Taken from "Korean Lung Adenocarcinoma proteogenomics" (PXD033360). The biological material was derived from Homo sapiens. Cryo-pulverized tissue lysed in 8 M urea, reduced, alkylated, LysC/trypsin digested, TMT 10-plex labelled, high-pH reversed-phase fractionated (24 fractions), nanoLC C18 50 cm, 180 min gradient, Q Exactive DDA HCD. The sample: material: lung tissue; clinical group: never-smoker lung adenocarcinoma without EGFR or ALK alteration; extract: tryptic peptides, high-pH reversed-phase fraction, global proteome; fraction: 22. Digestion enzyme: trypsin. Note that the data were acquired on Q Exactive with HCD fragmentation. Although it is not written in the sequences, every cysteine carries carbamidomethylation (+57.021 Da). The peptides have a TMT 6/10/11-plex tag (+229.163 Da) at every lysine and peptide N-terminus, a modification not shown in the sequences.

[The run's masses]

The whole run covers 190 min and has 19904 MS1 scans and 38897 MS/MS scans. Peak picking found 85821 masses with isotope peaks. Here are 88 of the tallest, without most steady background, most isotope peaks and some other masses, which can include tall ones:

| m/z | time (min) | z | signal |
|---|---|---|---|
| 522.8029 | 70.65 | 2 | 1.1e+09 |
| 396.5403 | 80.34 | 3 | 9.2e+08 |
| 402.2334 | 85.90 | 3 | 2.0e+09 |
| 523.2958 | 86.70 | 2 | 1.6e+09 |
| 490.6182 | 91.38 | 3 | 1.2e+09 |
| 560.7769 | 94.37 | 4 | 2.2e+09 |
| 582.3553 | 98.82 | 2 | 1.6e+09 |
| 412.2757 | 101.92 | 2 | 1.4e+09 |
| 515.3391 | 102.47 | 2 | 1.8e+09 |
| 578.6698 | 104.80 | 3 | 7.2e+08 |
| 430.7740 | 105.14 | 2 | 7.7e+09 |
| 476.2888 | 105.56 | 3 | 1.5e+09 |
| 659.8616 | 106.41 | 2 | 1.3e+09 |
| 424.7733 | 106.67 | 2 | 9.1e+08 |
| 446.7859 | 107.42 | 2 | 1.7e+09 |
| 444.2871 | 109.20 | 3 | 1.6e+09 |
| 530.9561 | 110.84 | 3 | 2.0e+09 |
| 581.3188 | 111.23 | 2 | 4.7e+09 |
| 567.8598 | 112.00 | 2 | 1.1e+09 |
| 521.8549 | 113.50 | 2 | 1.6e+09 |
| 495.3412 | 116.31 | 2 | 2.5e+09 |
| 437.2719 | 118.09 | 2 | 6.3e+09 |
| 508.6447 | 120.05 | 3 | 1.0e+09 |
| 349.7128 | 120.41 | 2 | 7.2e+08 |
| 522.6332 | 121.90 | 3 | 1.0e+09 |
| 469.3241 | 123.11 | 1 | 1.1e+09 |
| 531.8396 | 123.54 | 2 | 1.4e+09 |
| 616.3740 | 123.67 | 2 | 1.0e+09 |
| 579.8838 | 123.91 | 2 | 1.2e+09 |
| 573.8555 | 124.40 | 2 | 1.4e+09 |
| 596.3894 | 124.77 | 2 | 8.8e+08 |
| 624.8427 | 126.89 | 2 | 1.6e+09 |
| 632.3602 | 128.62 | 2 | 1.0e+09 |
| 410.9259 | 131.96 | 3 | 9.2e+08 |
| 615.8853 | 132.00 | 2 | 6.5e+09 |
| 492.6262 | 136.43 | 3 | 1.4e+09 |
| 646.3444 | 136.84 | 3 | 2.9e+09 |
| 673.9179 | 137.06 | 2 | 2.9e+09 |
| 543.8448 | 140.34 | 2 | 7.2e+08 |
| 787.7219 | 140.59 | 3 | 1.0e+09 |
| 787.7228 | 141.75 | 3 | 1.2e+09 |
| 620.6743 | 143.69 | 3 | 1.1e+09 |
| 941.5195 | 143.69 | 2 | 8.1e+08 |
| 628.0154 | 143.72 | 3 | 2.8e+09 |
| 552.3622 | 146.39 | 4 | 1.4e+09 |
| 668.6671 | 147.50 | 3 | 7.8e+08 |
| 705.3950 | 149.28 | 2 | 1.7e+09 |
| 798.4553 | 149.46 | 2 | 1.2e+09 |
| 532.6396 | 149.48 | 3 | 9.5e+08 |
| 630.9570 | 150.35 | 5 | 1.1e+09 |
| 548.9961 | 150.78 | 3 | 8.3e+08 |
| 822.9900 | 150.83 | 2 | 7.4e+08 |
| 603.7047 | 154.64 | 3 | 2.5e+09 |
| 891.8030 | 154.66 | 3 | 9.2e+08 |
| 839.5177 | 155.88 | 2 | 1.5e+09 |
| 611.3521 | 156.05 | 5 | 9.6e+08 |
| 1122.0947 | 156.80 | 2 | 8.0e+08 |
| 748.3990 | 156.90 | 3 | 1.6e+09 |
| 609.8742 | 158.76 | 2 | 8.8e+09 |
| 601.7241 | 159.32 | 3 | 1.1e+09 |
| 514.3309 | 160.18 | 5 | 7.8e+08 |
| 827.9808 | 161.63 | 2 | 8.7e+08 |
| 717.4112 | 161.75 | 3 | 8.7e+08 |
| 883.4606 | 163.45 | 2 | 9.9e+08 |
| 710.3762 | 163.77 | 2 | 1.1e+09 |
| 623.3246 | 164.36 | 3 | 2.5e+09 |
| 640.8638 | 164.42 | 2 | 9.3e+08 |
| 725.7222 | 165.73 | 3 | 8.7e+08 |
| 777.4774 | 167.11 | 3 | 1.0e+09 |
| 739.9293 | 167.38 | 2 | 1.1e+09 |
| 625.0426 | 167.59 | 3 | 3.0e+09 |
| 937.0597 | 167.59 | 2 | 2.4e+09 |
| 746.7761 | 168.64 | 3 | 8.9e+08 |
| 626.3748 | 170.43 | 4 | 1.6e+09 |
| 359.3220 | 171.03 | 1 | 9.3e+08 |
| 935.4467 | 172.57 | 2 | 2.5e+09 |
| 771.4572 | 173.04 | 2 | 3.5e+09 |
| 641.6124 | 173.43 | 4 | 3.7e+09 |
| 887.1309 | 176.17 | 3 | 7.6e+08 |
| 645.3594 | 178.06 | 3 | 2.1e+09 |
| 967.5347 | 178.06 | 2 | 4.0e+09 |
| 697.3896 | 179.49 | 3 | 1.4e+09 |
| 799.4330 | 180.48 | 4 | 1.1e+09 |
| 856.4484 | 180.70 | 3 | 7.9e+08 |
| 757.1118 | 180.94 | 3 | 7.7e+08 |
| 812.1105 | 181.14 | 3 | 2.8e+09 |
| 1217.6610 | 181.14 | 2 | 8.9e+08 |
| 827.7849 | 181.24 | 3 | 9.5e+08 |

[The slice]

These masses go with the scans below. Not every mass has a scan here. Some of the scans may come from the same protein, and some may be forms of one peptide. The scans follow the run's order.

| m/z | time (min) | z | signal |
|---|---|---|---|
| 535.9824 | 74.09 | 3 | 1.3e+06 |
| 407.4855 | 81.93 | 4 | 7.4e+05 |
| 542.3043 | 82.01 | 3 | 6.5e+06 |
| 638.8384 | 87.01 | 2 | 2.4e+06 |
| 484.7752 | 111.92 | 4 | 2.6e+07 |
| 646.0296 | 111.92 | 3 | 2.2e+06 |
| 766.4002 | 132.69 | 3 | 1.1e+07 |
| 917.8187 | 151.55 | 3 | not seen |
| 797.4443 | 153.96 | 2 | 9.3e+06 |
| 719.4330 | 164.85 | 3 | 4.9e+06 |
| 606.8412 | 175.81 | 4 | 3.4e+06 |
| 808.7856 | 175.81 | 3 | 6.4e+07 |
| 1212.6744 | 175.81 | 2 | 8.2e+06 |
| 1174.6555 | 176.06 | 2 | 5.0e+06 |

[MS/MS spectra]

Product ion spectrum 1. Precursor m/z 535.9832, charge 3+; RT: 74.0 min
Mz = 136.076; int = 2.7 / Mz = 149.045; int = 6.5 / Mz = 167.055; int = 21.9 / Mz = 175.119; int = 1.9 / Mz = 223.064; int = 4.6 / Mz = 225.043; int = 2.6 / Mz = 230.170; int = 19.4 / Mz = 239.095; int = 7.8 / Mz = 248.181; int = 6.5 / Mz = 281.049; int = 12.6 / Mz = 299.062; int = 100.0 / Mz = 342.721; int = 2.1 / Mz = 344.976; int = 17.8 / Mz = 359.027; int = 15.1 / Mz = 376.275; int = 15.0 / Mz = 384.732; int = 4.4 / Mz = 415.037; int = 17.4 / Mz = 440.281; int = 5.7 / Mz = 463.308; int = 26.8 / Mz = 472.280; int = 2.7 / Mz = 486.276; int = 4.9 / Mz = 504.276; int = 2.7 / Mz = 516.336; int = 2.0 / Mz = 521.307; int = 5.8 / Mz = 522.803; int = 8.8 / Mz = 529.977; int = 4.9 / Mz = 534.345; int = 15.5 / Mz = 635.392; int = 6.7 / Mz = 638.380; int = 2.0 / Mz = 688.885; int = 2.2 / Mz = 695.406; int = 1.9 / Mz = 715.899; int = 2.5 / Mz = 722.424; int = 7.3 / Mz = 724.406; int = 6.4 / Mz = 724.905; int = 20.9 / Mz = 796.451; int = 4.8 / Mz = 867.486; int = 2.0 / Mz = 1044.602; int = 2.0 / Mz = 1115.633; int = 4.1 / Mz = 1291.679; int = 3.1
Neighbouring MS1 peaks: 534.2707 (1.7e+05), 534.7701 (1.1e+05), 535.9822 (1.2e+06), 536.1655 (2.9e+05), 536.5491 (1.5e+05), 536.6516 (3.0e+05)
What each peak is: y1 at 376.275, y2 at 463.308, y3 at 534.345, y4 at 635.392, y5 at 722.424, b8++ at 486.276, y3-H2O at 516.336, b2-NH3 at 440.281, b4-NH3 at 638.380, b5-NH3 at 695.406, b6-NH3 at 796.451, b7-NH3 at 867.486, precursor-H2O+++ at 529.977, tag ion at 230.170
Candidates:
* ARPTGTASTASK - 90%

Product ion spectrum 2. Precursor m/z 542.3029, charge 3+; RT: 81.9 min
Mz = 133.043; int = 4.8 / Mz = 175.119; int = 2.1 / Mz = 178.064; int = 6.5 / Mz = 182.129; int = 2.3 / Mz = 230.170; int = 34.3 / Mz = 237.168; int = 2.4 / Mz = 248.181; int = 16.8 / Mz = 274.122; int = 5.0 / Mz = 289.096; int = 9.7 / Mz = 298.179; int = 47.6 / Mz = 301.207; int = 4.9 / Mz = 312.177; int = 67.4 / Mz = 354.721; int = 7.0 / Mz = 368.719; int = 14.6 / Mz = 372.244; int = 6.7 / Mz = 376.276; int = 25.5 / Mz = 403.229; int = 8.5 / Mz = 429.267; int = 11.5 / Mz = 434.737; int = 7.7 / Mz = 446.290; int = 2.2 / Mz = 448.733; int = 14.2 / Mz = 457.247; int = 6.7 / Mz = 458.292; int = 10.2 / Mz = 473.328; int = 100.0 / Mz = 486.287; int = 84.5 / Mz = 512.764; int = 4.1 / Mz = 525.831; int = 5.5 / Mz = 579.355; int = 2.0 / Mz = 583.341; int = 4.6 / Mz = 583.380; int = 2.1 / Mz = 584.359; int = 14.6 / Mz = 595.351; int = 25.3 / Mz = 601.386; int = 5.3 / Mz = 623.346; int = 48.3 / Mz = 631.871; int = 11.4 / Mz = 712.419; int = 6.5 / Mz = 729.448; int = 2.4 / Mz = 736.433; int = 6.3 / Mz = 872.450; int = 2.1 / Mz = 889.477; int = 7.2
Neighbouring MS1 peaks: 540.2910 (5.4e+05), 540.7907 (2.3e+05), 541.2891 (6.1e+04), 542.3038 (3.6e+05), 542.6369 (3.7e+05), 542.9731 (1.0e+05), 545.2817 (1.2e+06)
What each peak is: y1 at 376.276, y2 at 473.328, y2++ at 237.168, y3 at 601.386, y4 at 729.448, y5 at 889.477, b1 at 301.207, b2 at 372.244, b3 at 429.267, b4 at 486.287, b5 at 623.346, b5++ at 312.177, b6 at 736.433, b6++ at 368.719, b7++ at 448.733, b8++ at 512.764, y3-H2O at 583.380, y3-NH3 at 584.359, y4-NH3 at 712.419, y5-NH3 at 872.450, a4 at 458.292, a5 at 595.351, internal LC at 274.122, internal CQ at 289.096, imm. C(cam) at 133.043, tag ion at 230.170
Candidates:
* AAGGHLCQQPK - 99%

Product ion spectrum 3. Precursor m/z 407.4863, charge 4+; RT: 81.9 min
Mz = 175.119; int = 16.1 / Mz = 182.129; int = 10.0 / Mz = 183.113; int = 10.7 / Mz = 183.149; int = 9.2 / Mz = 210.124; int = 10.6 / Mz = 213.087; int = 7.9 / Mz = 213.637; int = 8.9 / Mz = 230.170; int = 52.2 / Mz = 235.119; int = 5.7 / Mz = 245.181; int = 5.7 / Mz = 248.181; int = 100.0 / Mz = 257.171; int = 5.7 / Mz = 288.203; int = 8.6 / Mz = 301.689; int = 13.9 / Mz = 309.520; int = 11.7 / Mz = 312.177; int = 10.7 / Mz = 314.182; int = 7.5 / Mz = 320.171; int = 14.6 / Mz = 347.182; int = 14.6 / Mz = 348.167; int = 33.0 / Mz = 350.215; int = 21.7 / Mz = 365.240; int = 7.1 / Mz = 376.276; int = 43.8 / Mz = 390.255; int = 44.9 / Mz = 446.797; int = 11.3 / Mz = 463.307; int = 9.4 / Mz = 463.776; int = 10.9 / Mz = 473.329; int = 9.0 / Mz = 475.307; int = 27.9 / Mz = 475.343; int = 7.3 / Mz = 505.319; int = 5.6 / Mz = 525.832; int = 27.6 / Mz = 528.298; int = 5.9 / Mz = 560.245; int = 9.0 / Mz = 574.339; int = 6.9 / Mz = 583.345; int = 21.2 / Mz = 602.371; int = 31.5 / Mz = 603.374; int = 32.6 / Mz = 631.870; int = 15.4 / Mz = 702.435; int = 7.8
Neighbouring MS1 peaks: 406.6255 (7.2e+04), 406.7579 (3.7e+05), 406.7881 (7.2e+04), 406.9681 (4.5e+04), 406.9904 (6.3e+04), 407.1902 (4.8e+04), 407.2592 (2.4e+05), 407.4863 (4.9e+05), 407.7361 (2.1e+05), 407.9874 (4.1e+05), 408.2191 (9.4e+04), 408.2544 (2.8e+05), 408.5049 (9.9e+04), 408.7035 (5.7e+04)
What each peak is: -
Candidates: no reliable match

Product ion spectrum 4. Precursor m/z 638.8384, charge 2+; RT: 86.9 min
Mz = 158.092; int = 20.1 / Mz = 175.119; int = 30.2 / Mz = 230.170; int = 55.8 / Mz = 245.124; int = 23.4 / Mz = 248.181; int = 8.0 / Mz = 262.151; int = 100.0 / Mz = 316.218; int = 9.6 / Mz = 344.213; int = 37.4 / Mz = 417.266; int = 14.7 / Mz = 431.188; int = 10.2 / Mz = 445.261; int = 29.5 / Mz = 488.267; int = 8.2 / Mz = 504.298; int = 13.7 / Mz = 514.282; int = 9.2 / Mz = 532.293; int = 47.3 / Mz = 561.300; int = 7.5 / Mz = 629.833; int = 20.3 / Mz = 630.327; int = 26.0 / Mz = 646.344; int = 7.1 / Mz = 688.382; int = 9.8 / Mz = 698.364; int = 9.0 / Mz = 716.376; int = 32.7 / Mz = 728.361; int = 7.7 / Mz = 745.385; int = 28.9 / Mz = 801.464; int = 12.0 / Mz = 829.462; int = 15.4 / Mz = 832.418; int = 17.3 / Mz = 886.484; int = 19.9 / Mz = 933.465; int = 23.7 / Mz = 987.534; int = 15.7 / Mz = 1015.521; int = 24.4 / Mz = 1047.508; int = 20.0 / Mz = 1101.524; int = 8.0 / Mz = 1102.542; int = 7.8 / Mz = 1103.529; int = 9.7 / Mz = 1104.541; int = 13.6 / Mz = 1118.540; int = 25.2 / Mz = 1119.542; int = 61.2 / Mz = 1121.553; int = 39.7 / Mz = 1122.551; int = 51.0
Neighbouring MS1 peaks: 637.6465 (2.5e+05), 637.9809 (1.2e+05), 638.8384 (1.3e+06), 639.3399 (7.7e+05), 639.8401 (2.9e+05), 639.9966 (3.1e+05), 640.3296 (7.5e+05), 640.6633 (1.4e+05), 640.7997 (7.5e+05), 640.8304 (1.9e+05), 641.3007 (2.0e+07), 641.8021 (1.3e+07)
What each peak is: y1 at 175.119, y2 at 262.151, y5 at 561.300, y7 at 745.385, y8 at 832.418, y9 at 933.465, b1 at 344.213, b2 at 445.261, b3 at 532.293, b5 at 716.376, b6 at 829.462, b7 at 886.484, b8 at 1015.521, y1-NH3 at 158.092, y2-NH3 at 245.124, y4-NH3 at 431.188, y7-NH3 at 728.361, b3-H2O at 514.282, b5-H2O at 698.364, a1 at 316.218, a2 at 417.266, a3 at 504.298, a5 at 688.382, a6 at 801.464, a8 at 987.534, precursor-H2O++ at 629.833, precursor-NH3++ at 630.327, tag ion at 230.170
Candidates:
* NTSPSLGESR - 99%

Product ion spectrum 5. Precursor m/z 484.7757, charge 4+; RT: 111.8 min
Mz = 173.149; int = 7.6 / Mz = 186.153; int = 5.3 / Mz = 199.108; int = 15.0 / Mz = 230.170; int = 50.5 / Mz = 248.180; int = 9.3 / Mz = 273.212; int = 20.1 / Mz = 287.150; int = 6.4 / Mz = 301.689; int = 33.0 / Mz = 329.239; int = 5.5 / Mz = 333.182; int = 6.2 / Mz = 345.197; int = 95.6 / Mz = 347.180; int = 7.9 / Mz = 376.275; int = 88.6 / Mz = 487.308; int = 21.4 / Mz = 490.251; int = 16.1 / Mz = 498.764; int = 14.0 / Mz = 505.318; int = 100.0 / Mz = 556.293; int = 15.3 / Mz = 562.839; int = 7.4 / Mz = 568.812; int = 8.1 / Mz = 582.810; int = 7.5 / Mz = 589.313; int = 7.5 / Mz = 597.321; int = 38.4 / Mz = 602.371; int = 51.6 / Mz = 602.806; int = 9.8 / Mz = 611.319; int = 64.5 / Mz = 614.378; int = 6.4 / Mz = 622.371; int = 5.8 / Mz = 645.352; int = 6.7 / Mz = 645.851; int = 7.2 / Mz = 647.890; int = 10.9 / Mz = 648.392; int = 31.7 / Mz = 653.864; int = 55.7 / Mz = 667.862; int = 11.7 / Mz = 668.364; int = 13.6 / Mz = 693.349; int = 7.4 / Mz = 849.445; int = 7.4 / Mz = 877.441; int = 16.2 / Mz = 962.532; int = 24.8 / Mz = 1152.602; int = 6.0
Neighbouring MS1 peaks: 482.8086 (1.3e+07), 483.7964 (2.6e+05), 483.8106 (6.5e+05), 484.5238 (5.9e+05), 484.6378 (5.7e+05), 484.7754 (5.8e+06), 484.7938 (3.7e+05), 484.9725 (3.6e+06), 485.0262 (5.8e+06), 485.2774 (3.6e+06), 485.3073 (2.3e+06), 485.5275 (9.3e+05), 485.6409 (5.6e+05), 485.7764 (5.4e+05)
What each peak is: y1 at 376.275, y2 at 505.318, y3 at 602.371, y3++ at 301.689, y9++ at 622.371, b1 at 345.197, b3 at 556.293, b4 at 693.349, b4++ at 347.180, b6++ at 498.764, b8++ at 582.810, b9++ at 611.319, b10++ at 667.862, y2-H2O at 487.308, b6-NH3++ at 490.251, b9-NH3++ at 602.806, tag ion at 230.170, b10++ isotope at 668.364
Candidates:
* DPNHFRPAGLPEK - 99%

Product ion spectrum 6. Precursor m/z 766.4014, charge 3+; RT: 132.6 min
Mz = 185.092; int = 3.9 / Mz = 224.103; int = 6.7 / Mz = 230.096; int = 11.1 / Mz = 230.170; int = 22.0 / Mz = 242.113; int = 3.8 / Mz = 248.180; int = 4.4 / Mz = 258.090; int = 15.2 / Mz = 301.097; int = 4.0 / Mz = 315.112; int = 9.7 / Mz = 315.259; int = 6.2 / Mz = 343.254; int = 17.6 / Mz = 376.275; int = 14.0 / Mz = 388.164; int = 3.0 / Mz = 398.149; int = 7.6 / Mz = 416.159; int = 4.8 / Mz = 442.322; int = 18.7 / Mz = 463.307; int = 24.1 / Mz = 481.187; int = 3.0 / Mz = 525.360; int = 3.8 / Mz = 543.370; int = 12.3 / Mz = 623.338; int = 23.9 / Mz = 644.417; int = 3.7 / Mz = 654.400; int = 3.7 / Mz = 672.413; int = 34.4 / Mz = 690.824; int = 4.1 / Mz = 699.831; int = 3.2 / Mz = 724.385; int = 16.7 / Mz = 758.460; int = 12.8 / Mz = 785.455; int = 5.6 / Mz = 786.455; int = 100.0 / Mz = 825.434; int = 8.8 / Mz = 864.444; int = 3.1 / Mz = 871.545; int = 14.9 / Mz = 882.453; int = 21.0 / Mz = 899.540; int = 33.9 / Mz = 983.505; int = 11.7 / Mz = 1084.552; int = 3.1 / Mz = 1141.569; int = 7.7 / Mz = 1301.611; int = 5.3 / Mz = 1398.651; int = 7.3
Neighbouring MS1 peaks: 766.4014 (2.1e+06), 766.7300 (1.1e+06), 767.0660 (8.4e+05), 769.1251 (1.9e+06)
What each peak is: y1 at 376.275, y2 at 463.307, y3 at 623.338, y4 at 724.385, y5 at 825.434, y6 at 882.453, y7 at 983.505, y8 at 1084.552, y9 at 1141.569, y10 at 1301.611, y11 at 1398.651, y11++ at 699.831, b1 at 343.254, b2 at 442.322, b3 at 543.370, b4 at 672.413, b5 at 786.455, b6 at 899.540, y6-H2O at 864.444, y11-H2O++ at 690.824, b3-H2O at 525.360, b4-H2O at 654.400, a1 at 315.259, a4 at 644.417, a5 at 758.460, a6 at 871.545, internal PC-CO at 230.096, internal PC at 258.090, internal PCG at 315.112, internal PCGT at 416.159, tag ion at 230.170
Candidates:
* IVTENIPCGTTGTTCSK - 99%

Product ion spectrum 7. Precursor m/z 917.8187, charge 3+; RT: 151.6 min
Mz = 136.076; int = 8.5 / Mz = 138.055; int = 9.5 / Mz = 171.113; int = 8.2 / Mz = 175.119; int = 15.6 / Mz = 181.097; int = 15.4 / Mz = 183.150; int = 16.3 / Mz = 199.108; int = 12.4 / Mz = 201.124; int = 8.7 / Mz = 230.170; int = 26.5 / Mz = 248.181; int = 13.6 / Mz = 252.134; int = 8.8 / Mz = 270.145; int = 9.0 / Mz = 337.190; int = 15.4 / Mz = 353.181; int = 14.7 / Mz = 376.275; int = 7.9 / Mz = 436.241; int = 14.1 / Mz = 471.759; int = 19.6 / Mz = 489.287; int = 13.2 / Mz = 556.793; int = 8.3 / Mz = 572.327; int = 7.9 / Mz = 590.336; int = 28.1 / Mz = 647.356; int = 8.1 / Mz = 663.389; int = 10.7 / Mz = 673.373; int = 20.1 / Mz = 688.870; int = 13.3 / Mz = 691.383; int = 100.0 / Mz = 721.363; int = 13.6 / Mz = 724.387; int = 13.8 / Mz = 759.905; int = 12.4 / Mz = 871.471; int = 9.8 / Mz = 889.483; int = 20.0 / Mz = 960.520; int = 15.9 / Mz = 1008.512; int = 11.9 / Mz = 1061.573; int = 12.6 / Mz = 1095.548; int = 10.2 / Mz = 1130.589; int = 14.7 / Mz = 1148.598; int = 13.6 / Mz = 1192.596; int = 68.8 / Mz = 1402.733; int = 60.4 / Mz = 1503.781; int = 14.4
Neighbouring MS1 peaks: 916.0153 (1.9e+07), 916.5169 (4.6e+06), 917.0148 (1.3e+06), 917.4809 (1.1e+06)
What each peak is: y1 at 175.119, y6 at 721.363, y9 at 1008.512, y10 at 1095.548, y11 at 1192.596, y13 at 1402.733, y14 at 1503.781, b3 at 489.287, b4 at 590.336, b5 at 691.383, b7 at 889.483, b8 at 960.520, b9 at 1061.573, b10 at 1148.598, b4-H2O at 572.327, b5-H2O at 673.373, b7-H2O at 871.471, b10-H2O at 1130.589, a5 at 663.389, internal LG at 171.113, internal TP-H2O at 181.097, internal TP at 199.108, internal VT at 201.124, internal PTA-H2O at 252.134, internal PTA at 270.145, tag ion at 230.170
Candidates:
* STATTPTATSVTPIPSSSLGTTWTR as its M+1 isotope - 99%

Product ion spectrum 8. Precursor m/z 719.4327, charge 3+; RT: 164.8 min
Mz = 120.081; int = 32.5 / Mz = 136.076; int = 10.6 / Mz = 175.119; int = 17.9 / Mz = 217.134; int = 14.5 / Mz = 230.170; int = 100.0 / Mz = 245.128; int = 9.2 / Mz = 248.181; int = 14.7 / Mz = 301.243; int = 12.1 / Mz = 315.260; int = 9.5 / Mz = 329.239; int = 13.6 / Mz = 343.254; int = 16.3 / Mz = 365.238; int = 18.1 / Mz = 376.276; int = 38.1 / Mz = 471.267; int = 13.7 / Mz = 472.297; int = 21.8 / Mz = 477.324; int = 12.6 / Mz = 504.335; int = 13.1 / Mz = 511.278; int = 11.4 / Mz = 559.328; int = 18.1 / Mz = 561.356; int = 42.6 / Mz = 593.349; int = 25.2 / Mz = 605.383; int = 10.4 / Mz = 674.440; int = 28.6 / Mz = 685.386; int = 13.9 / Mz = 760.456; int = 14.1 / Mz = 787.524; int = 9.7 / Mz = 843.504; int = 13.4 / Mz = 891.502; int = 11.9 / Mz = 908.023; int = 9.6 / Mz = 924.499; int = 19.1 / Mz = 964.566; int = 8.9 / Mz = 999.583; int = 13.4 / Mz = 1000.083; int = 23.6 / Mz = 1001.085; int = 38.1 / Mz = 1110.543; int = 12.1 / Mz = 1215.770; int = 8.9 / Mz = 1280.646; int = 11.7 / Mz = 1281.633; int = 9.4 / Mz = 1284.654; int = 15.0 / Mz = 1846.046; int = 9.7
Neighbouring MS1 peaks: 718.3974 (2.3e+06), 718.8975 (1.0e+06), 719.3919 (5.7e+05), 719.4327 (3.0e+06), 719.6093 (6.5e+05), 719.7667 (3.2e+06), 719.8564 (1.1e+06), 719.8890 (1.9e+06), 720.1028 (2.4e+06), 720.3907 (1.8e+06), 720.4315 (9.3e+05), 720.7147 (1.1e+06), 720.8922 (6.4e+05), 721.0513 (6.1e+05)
What each peak is: y1 at 376.276, y3 at 504.335, y4 at 561.356, y5 at 674.440, y6 at 787.524, y10 at 1215.770, b1 at 343.254, b2 at 472.297, b3 at 559.328, b6++ at 471.267, b10++ at 685.386, b6-NH3 at 924.499, b7-NH3++ at 511.278, a1 at 315.260, imm. F at 120.081, tag ion at 230.170
Candidates:
* LESPERPFLAILGGAK - 99%

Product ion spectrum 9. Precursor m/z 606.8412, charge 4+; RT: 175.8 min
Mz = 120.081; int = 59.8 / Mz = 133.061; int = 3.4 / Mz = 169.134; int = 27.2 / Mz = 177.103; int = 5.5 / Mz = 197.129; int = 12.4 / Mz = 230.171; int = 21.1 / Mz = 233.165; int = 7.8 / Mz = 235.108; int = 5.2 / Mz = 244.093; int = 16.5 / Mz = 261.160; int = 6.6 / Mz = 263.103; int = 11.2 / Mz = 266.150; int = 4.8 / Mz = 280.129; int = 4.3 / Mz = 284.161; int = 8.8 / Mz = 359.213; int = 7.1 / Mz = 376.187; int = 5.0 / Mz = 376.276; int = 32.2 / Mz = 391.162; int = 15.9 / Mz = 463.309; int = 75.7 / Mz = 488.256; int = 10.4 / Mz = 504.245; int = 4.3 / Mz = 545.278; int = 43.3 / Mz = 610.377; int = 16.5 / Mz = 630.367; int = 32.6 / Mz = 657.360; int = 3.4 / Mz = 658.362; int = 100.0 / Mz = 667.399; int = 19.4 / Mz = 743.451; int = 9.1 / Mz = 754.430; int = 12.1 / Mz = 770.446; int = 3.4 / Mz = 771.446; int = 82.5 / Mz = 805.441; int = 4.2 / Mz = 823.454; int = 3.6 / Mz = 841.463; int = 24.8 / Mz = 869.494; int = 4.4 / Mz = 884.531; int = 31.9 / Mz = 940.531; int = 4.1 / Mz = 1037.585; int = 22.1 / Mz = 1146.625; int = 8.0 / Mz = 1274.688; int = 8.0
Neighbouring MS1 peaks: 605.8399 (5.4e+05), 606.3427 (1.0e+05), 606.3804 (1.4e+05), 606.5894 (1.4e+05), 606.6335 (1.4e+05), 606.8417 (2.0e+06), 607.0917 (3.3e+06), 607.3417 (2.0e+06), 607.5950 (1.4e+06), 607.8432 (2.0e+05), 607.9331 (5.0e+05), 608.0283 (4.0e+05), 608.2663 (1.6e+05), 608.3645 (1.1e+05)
What each peak is: y1 at 376.276, y2 at 463.309, y3 at 610.377, y4 at 667.399, y5 at 754.430, y6 at 841.463, y7 at 940.531, y8 at 1037.585, b1 at 359.213, b2 at 488.256, b3 at 545.278, b4 at 658.362, b5 at 771.446, b6 at 884.531, b8 at 1146.625, b9 at 1274.688, y6-H2O at 823.454, a4 at 630.367, a5 at 743.451, internal PV-CO at 169.134, internal PV at 197.129, internal LF-CO at 233.165, internal FS at 235.108, internal DQ at 244.093, internal LF at 261.160, internal FD at 263.103, internal PVS-H2O at 266.150, internal PVS at 284.161, internal LFD at 376.187, internal FDQ at 391.162, internal LFDQ at 504.245, imm. F at 120.081, tag ion at 230.171
Candidates:
* EEGLILFDQIPVSSGFSK - 99%

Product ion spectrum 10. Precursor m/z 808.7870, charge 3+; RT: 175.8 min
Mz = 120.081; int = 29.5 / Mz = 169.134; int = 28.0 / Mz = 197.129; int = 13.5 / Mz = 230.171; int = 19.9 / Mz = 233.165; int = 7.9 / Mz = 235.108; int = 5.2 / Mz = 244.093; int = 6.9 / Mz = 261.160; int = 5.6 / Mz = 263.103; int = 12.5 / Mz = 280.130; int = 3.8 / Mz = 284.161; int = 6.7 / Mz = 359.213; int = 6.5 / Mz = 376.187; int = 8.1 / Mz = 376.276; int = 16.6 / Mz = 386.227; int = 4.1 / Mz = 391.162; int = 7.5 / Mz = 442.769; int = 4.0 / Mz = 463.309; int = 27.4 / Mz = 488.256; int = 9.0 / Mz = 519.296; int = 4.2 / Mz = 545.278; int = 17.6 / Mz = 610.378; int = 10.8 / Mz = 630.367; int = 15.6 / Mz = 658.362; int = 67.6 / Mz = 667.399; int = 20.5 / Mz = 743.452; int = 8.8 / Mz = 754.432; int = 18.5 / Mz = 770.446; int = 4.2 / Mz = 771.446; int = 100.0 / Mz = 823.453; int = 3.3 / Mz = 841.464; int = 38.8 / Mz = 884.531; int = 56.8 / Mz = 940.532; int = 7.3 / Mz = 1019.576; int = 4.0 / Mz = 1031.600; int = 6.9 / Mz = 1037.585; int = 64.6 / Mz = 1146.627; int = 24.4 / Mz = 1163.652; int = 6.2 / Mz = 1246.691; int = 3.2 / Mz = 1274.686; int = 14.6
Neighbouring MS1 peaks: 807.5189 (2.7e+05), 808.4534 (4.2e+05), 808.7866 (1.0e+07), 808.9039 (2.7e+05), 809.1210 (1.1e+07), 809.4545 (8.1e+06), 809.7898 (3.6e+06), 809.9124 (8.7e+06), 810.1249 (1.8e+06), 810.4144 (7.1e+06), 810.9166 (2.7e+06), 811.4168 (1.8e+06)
The same neutral mass as scan 9, in a different charge state and at about the same time. The peaks in common include scan 9's y1, y2, y3, y4, y5, y6, y7 and y8.
What each peak is: y1 at 376.276, y2 at 463.309, y3 at 610.378, y4 at 667.399, y5 at 754.432, y6 at 841.464, y7 at 940.532, y8 at 1037.585, y8++ at 519.296, b1 at 359.213, b2 at 488.256, b3 at 545.278, b4 at 658.362, b5 at 771.446, b6 at 884.531, b7 at 1031.600, b8 at 1146.627, b9 at 1274.686, y6-H2O at 823.453, y8-H2O at 1019.576, a4 at 630.367, a5 at 743.452, a9 at 1246.691, internal PV-CO at 169.134, internal PV at 197.129, internal LF-CO at 233.165, internal FS at 235.108, internal DQ at 244.093, internal LF at 261.160, internal FD at 263.103, internal PVS at 284.161, internal LFD at 376.187, internal FDQ at 391.162, imm. F at 120.081, tag ion at 230.171
Candidates:
* EEGLILFDQIPVSSGFSK - 99%

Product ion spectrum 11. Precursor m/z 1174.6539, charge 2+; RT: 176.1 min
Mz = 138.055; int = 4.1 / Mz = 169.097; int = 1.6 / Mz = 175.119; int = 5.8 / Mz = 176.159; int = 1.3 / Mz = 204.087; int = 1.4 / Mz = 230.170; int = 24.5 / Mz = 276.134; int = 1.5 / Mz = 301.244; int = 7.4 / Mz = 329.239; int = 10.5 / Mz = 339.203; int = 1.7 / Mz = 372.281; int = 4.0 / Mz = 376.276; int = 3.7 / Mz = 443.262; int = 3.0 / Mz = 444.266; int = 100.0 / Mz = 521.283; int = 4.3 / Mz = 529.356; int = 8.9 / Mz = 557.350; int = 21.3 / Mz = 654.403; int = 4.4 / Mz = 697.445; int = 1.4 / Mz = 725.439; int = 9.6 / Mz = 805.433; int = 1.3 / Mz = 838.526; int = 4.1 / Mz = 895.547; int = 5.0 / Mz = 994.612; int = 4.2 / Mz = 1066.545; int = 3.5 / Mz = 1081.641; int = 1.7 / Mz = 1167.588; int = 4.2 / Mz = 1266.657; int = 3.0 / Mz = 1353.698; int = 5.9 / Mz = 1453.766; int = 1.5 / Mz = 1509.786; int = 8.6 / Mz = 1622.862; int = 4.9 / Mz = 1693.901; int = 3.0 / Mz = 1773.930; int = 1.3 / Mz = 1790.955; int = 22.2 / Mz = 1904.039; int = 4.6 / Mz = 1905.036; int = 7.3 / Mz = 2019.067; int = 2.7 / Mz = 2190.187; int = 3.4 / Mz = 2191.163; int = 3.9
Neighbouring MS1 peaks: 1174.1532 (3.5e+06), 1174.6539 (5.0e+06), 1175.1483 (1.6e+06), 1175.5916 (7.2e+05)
What each peak is: y1 at 175.119, y4 at 521.283, y7 at 805.433, y9 at 1066.545, y10 at 1167.588, y11 at 1266.657, y12 at 1353.698, y14 at 1509.786, y15 at 1622.862, y16 at 1693.901, y17 at 1790.955, y18 at 1904.039, y19 at 2019.067, b1 at 329.239, b2 at 444.266, b3 at 557.350, b4 at 654.403, b5 at 725.439, b6 at 838.526, b7 at 895.547, b8 at 994.612, b9 at 1081.641, y17-NH3 at 1773.930, a1 at 301.244, a3 at 529.356, a5 at 697.445, internal PA at 169.097, internal FQ at 276.134, internal PALG at 339.203, tag ion at 230.170, y18 isotope at 1905.036
Candidates:
* VDIPALGVSVTFNGQVFQAR as its M+1 isotope - 99%

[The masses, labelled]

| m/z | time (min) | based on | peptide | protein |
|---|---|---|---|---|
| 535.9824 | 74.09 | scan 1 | ARPTGTASTASK | MUC5B |
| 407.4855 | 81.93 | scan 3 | unlabelled | - |
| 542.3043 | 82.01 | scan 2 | AAGGHLCQQPK | MUC5B |
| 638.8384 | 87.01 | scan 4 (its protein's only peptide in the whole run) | NTSPSLGESR | TREX1 (rests on one peptide) |
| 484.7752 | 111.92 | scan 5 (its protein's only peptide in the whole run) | DPNHFRPAGLPEK | SAA1 (or a close relative) (rests on one peptide) |
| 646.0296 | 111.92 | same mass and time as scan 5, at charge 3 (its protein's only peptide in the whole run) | DPNHFRPAGLPEK | SAA1 (or a close relative) (rests on one peptide) |
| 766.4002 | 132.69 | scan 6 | IVTENIPCGTTGTTCSK | MUC5B |
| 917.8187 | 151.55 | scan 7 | STATTPTATSVTPIPSSSLGTTWTR as its M+1 isotope | MUC5B |
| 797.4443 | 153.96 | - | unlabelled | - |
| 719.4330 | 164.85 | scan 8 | LESPERPFLAILGGAK | PGK1 |
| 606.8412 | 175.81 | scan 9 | EEGLILFDQIPVSSGFSK | MUC5B |
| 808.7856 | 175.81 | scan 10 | EEGLILFDQIPVSSGFSK | MUC5B |
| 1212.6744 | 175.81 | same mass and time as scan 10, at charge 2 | EEGLILFDQIPVSSGFSK | MUC5B |
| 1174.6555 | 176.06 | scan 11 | VDIPALGVSVTFNGQVFQAR as its M+1 isotope | MUC5B |

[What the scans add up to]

- Scans 1, 2, 6, 7, 9, 10 and 11: 6 peptides of Mucin-5B (MUC5B, Q9HC84). These scans cover residues 937-953, 1535-1545, 1727-1738, 1970-1994, 5156-5173 and 5188-5207 of its 5762 residues.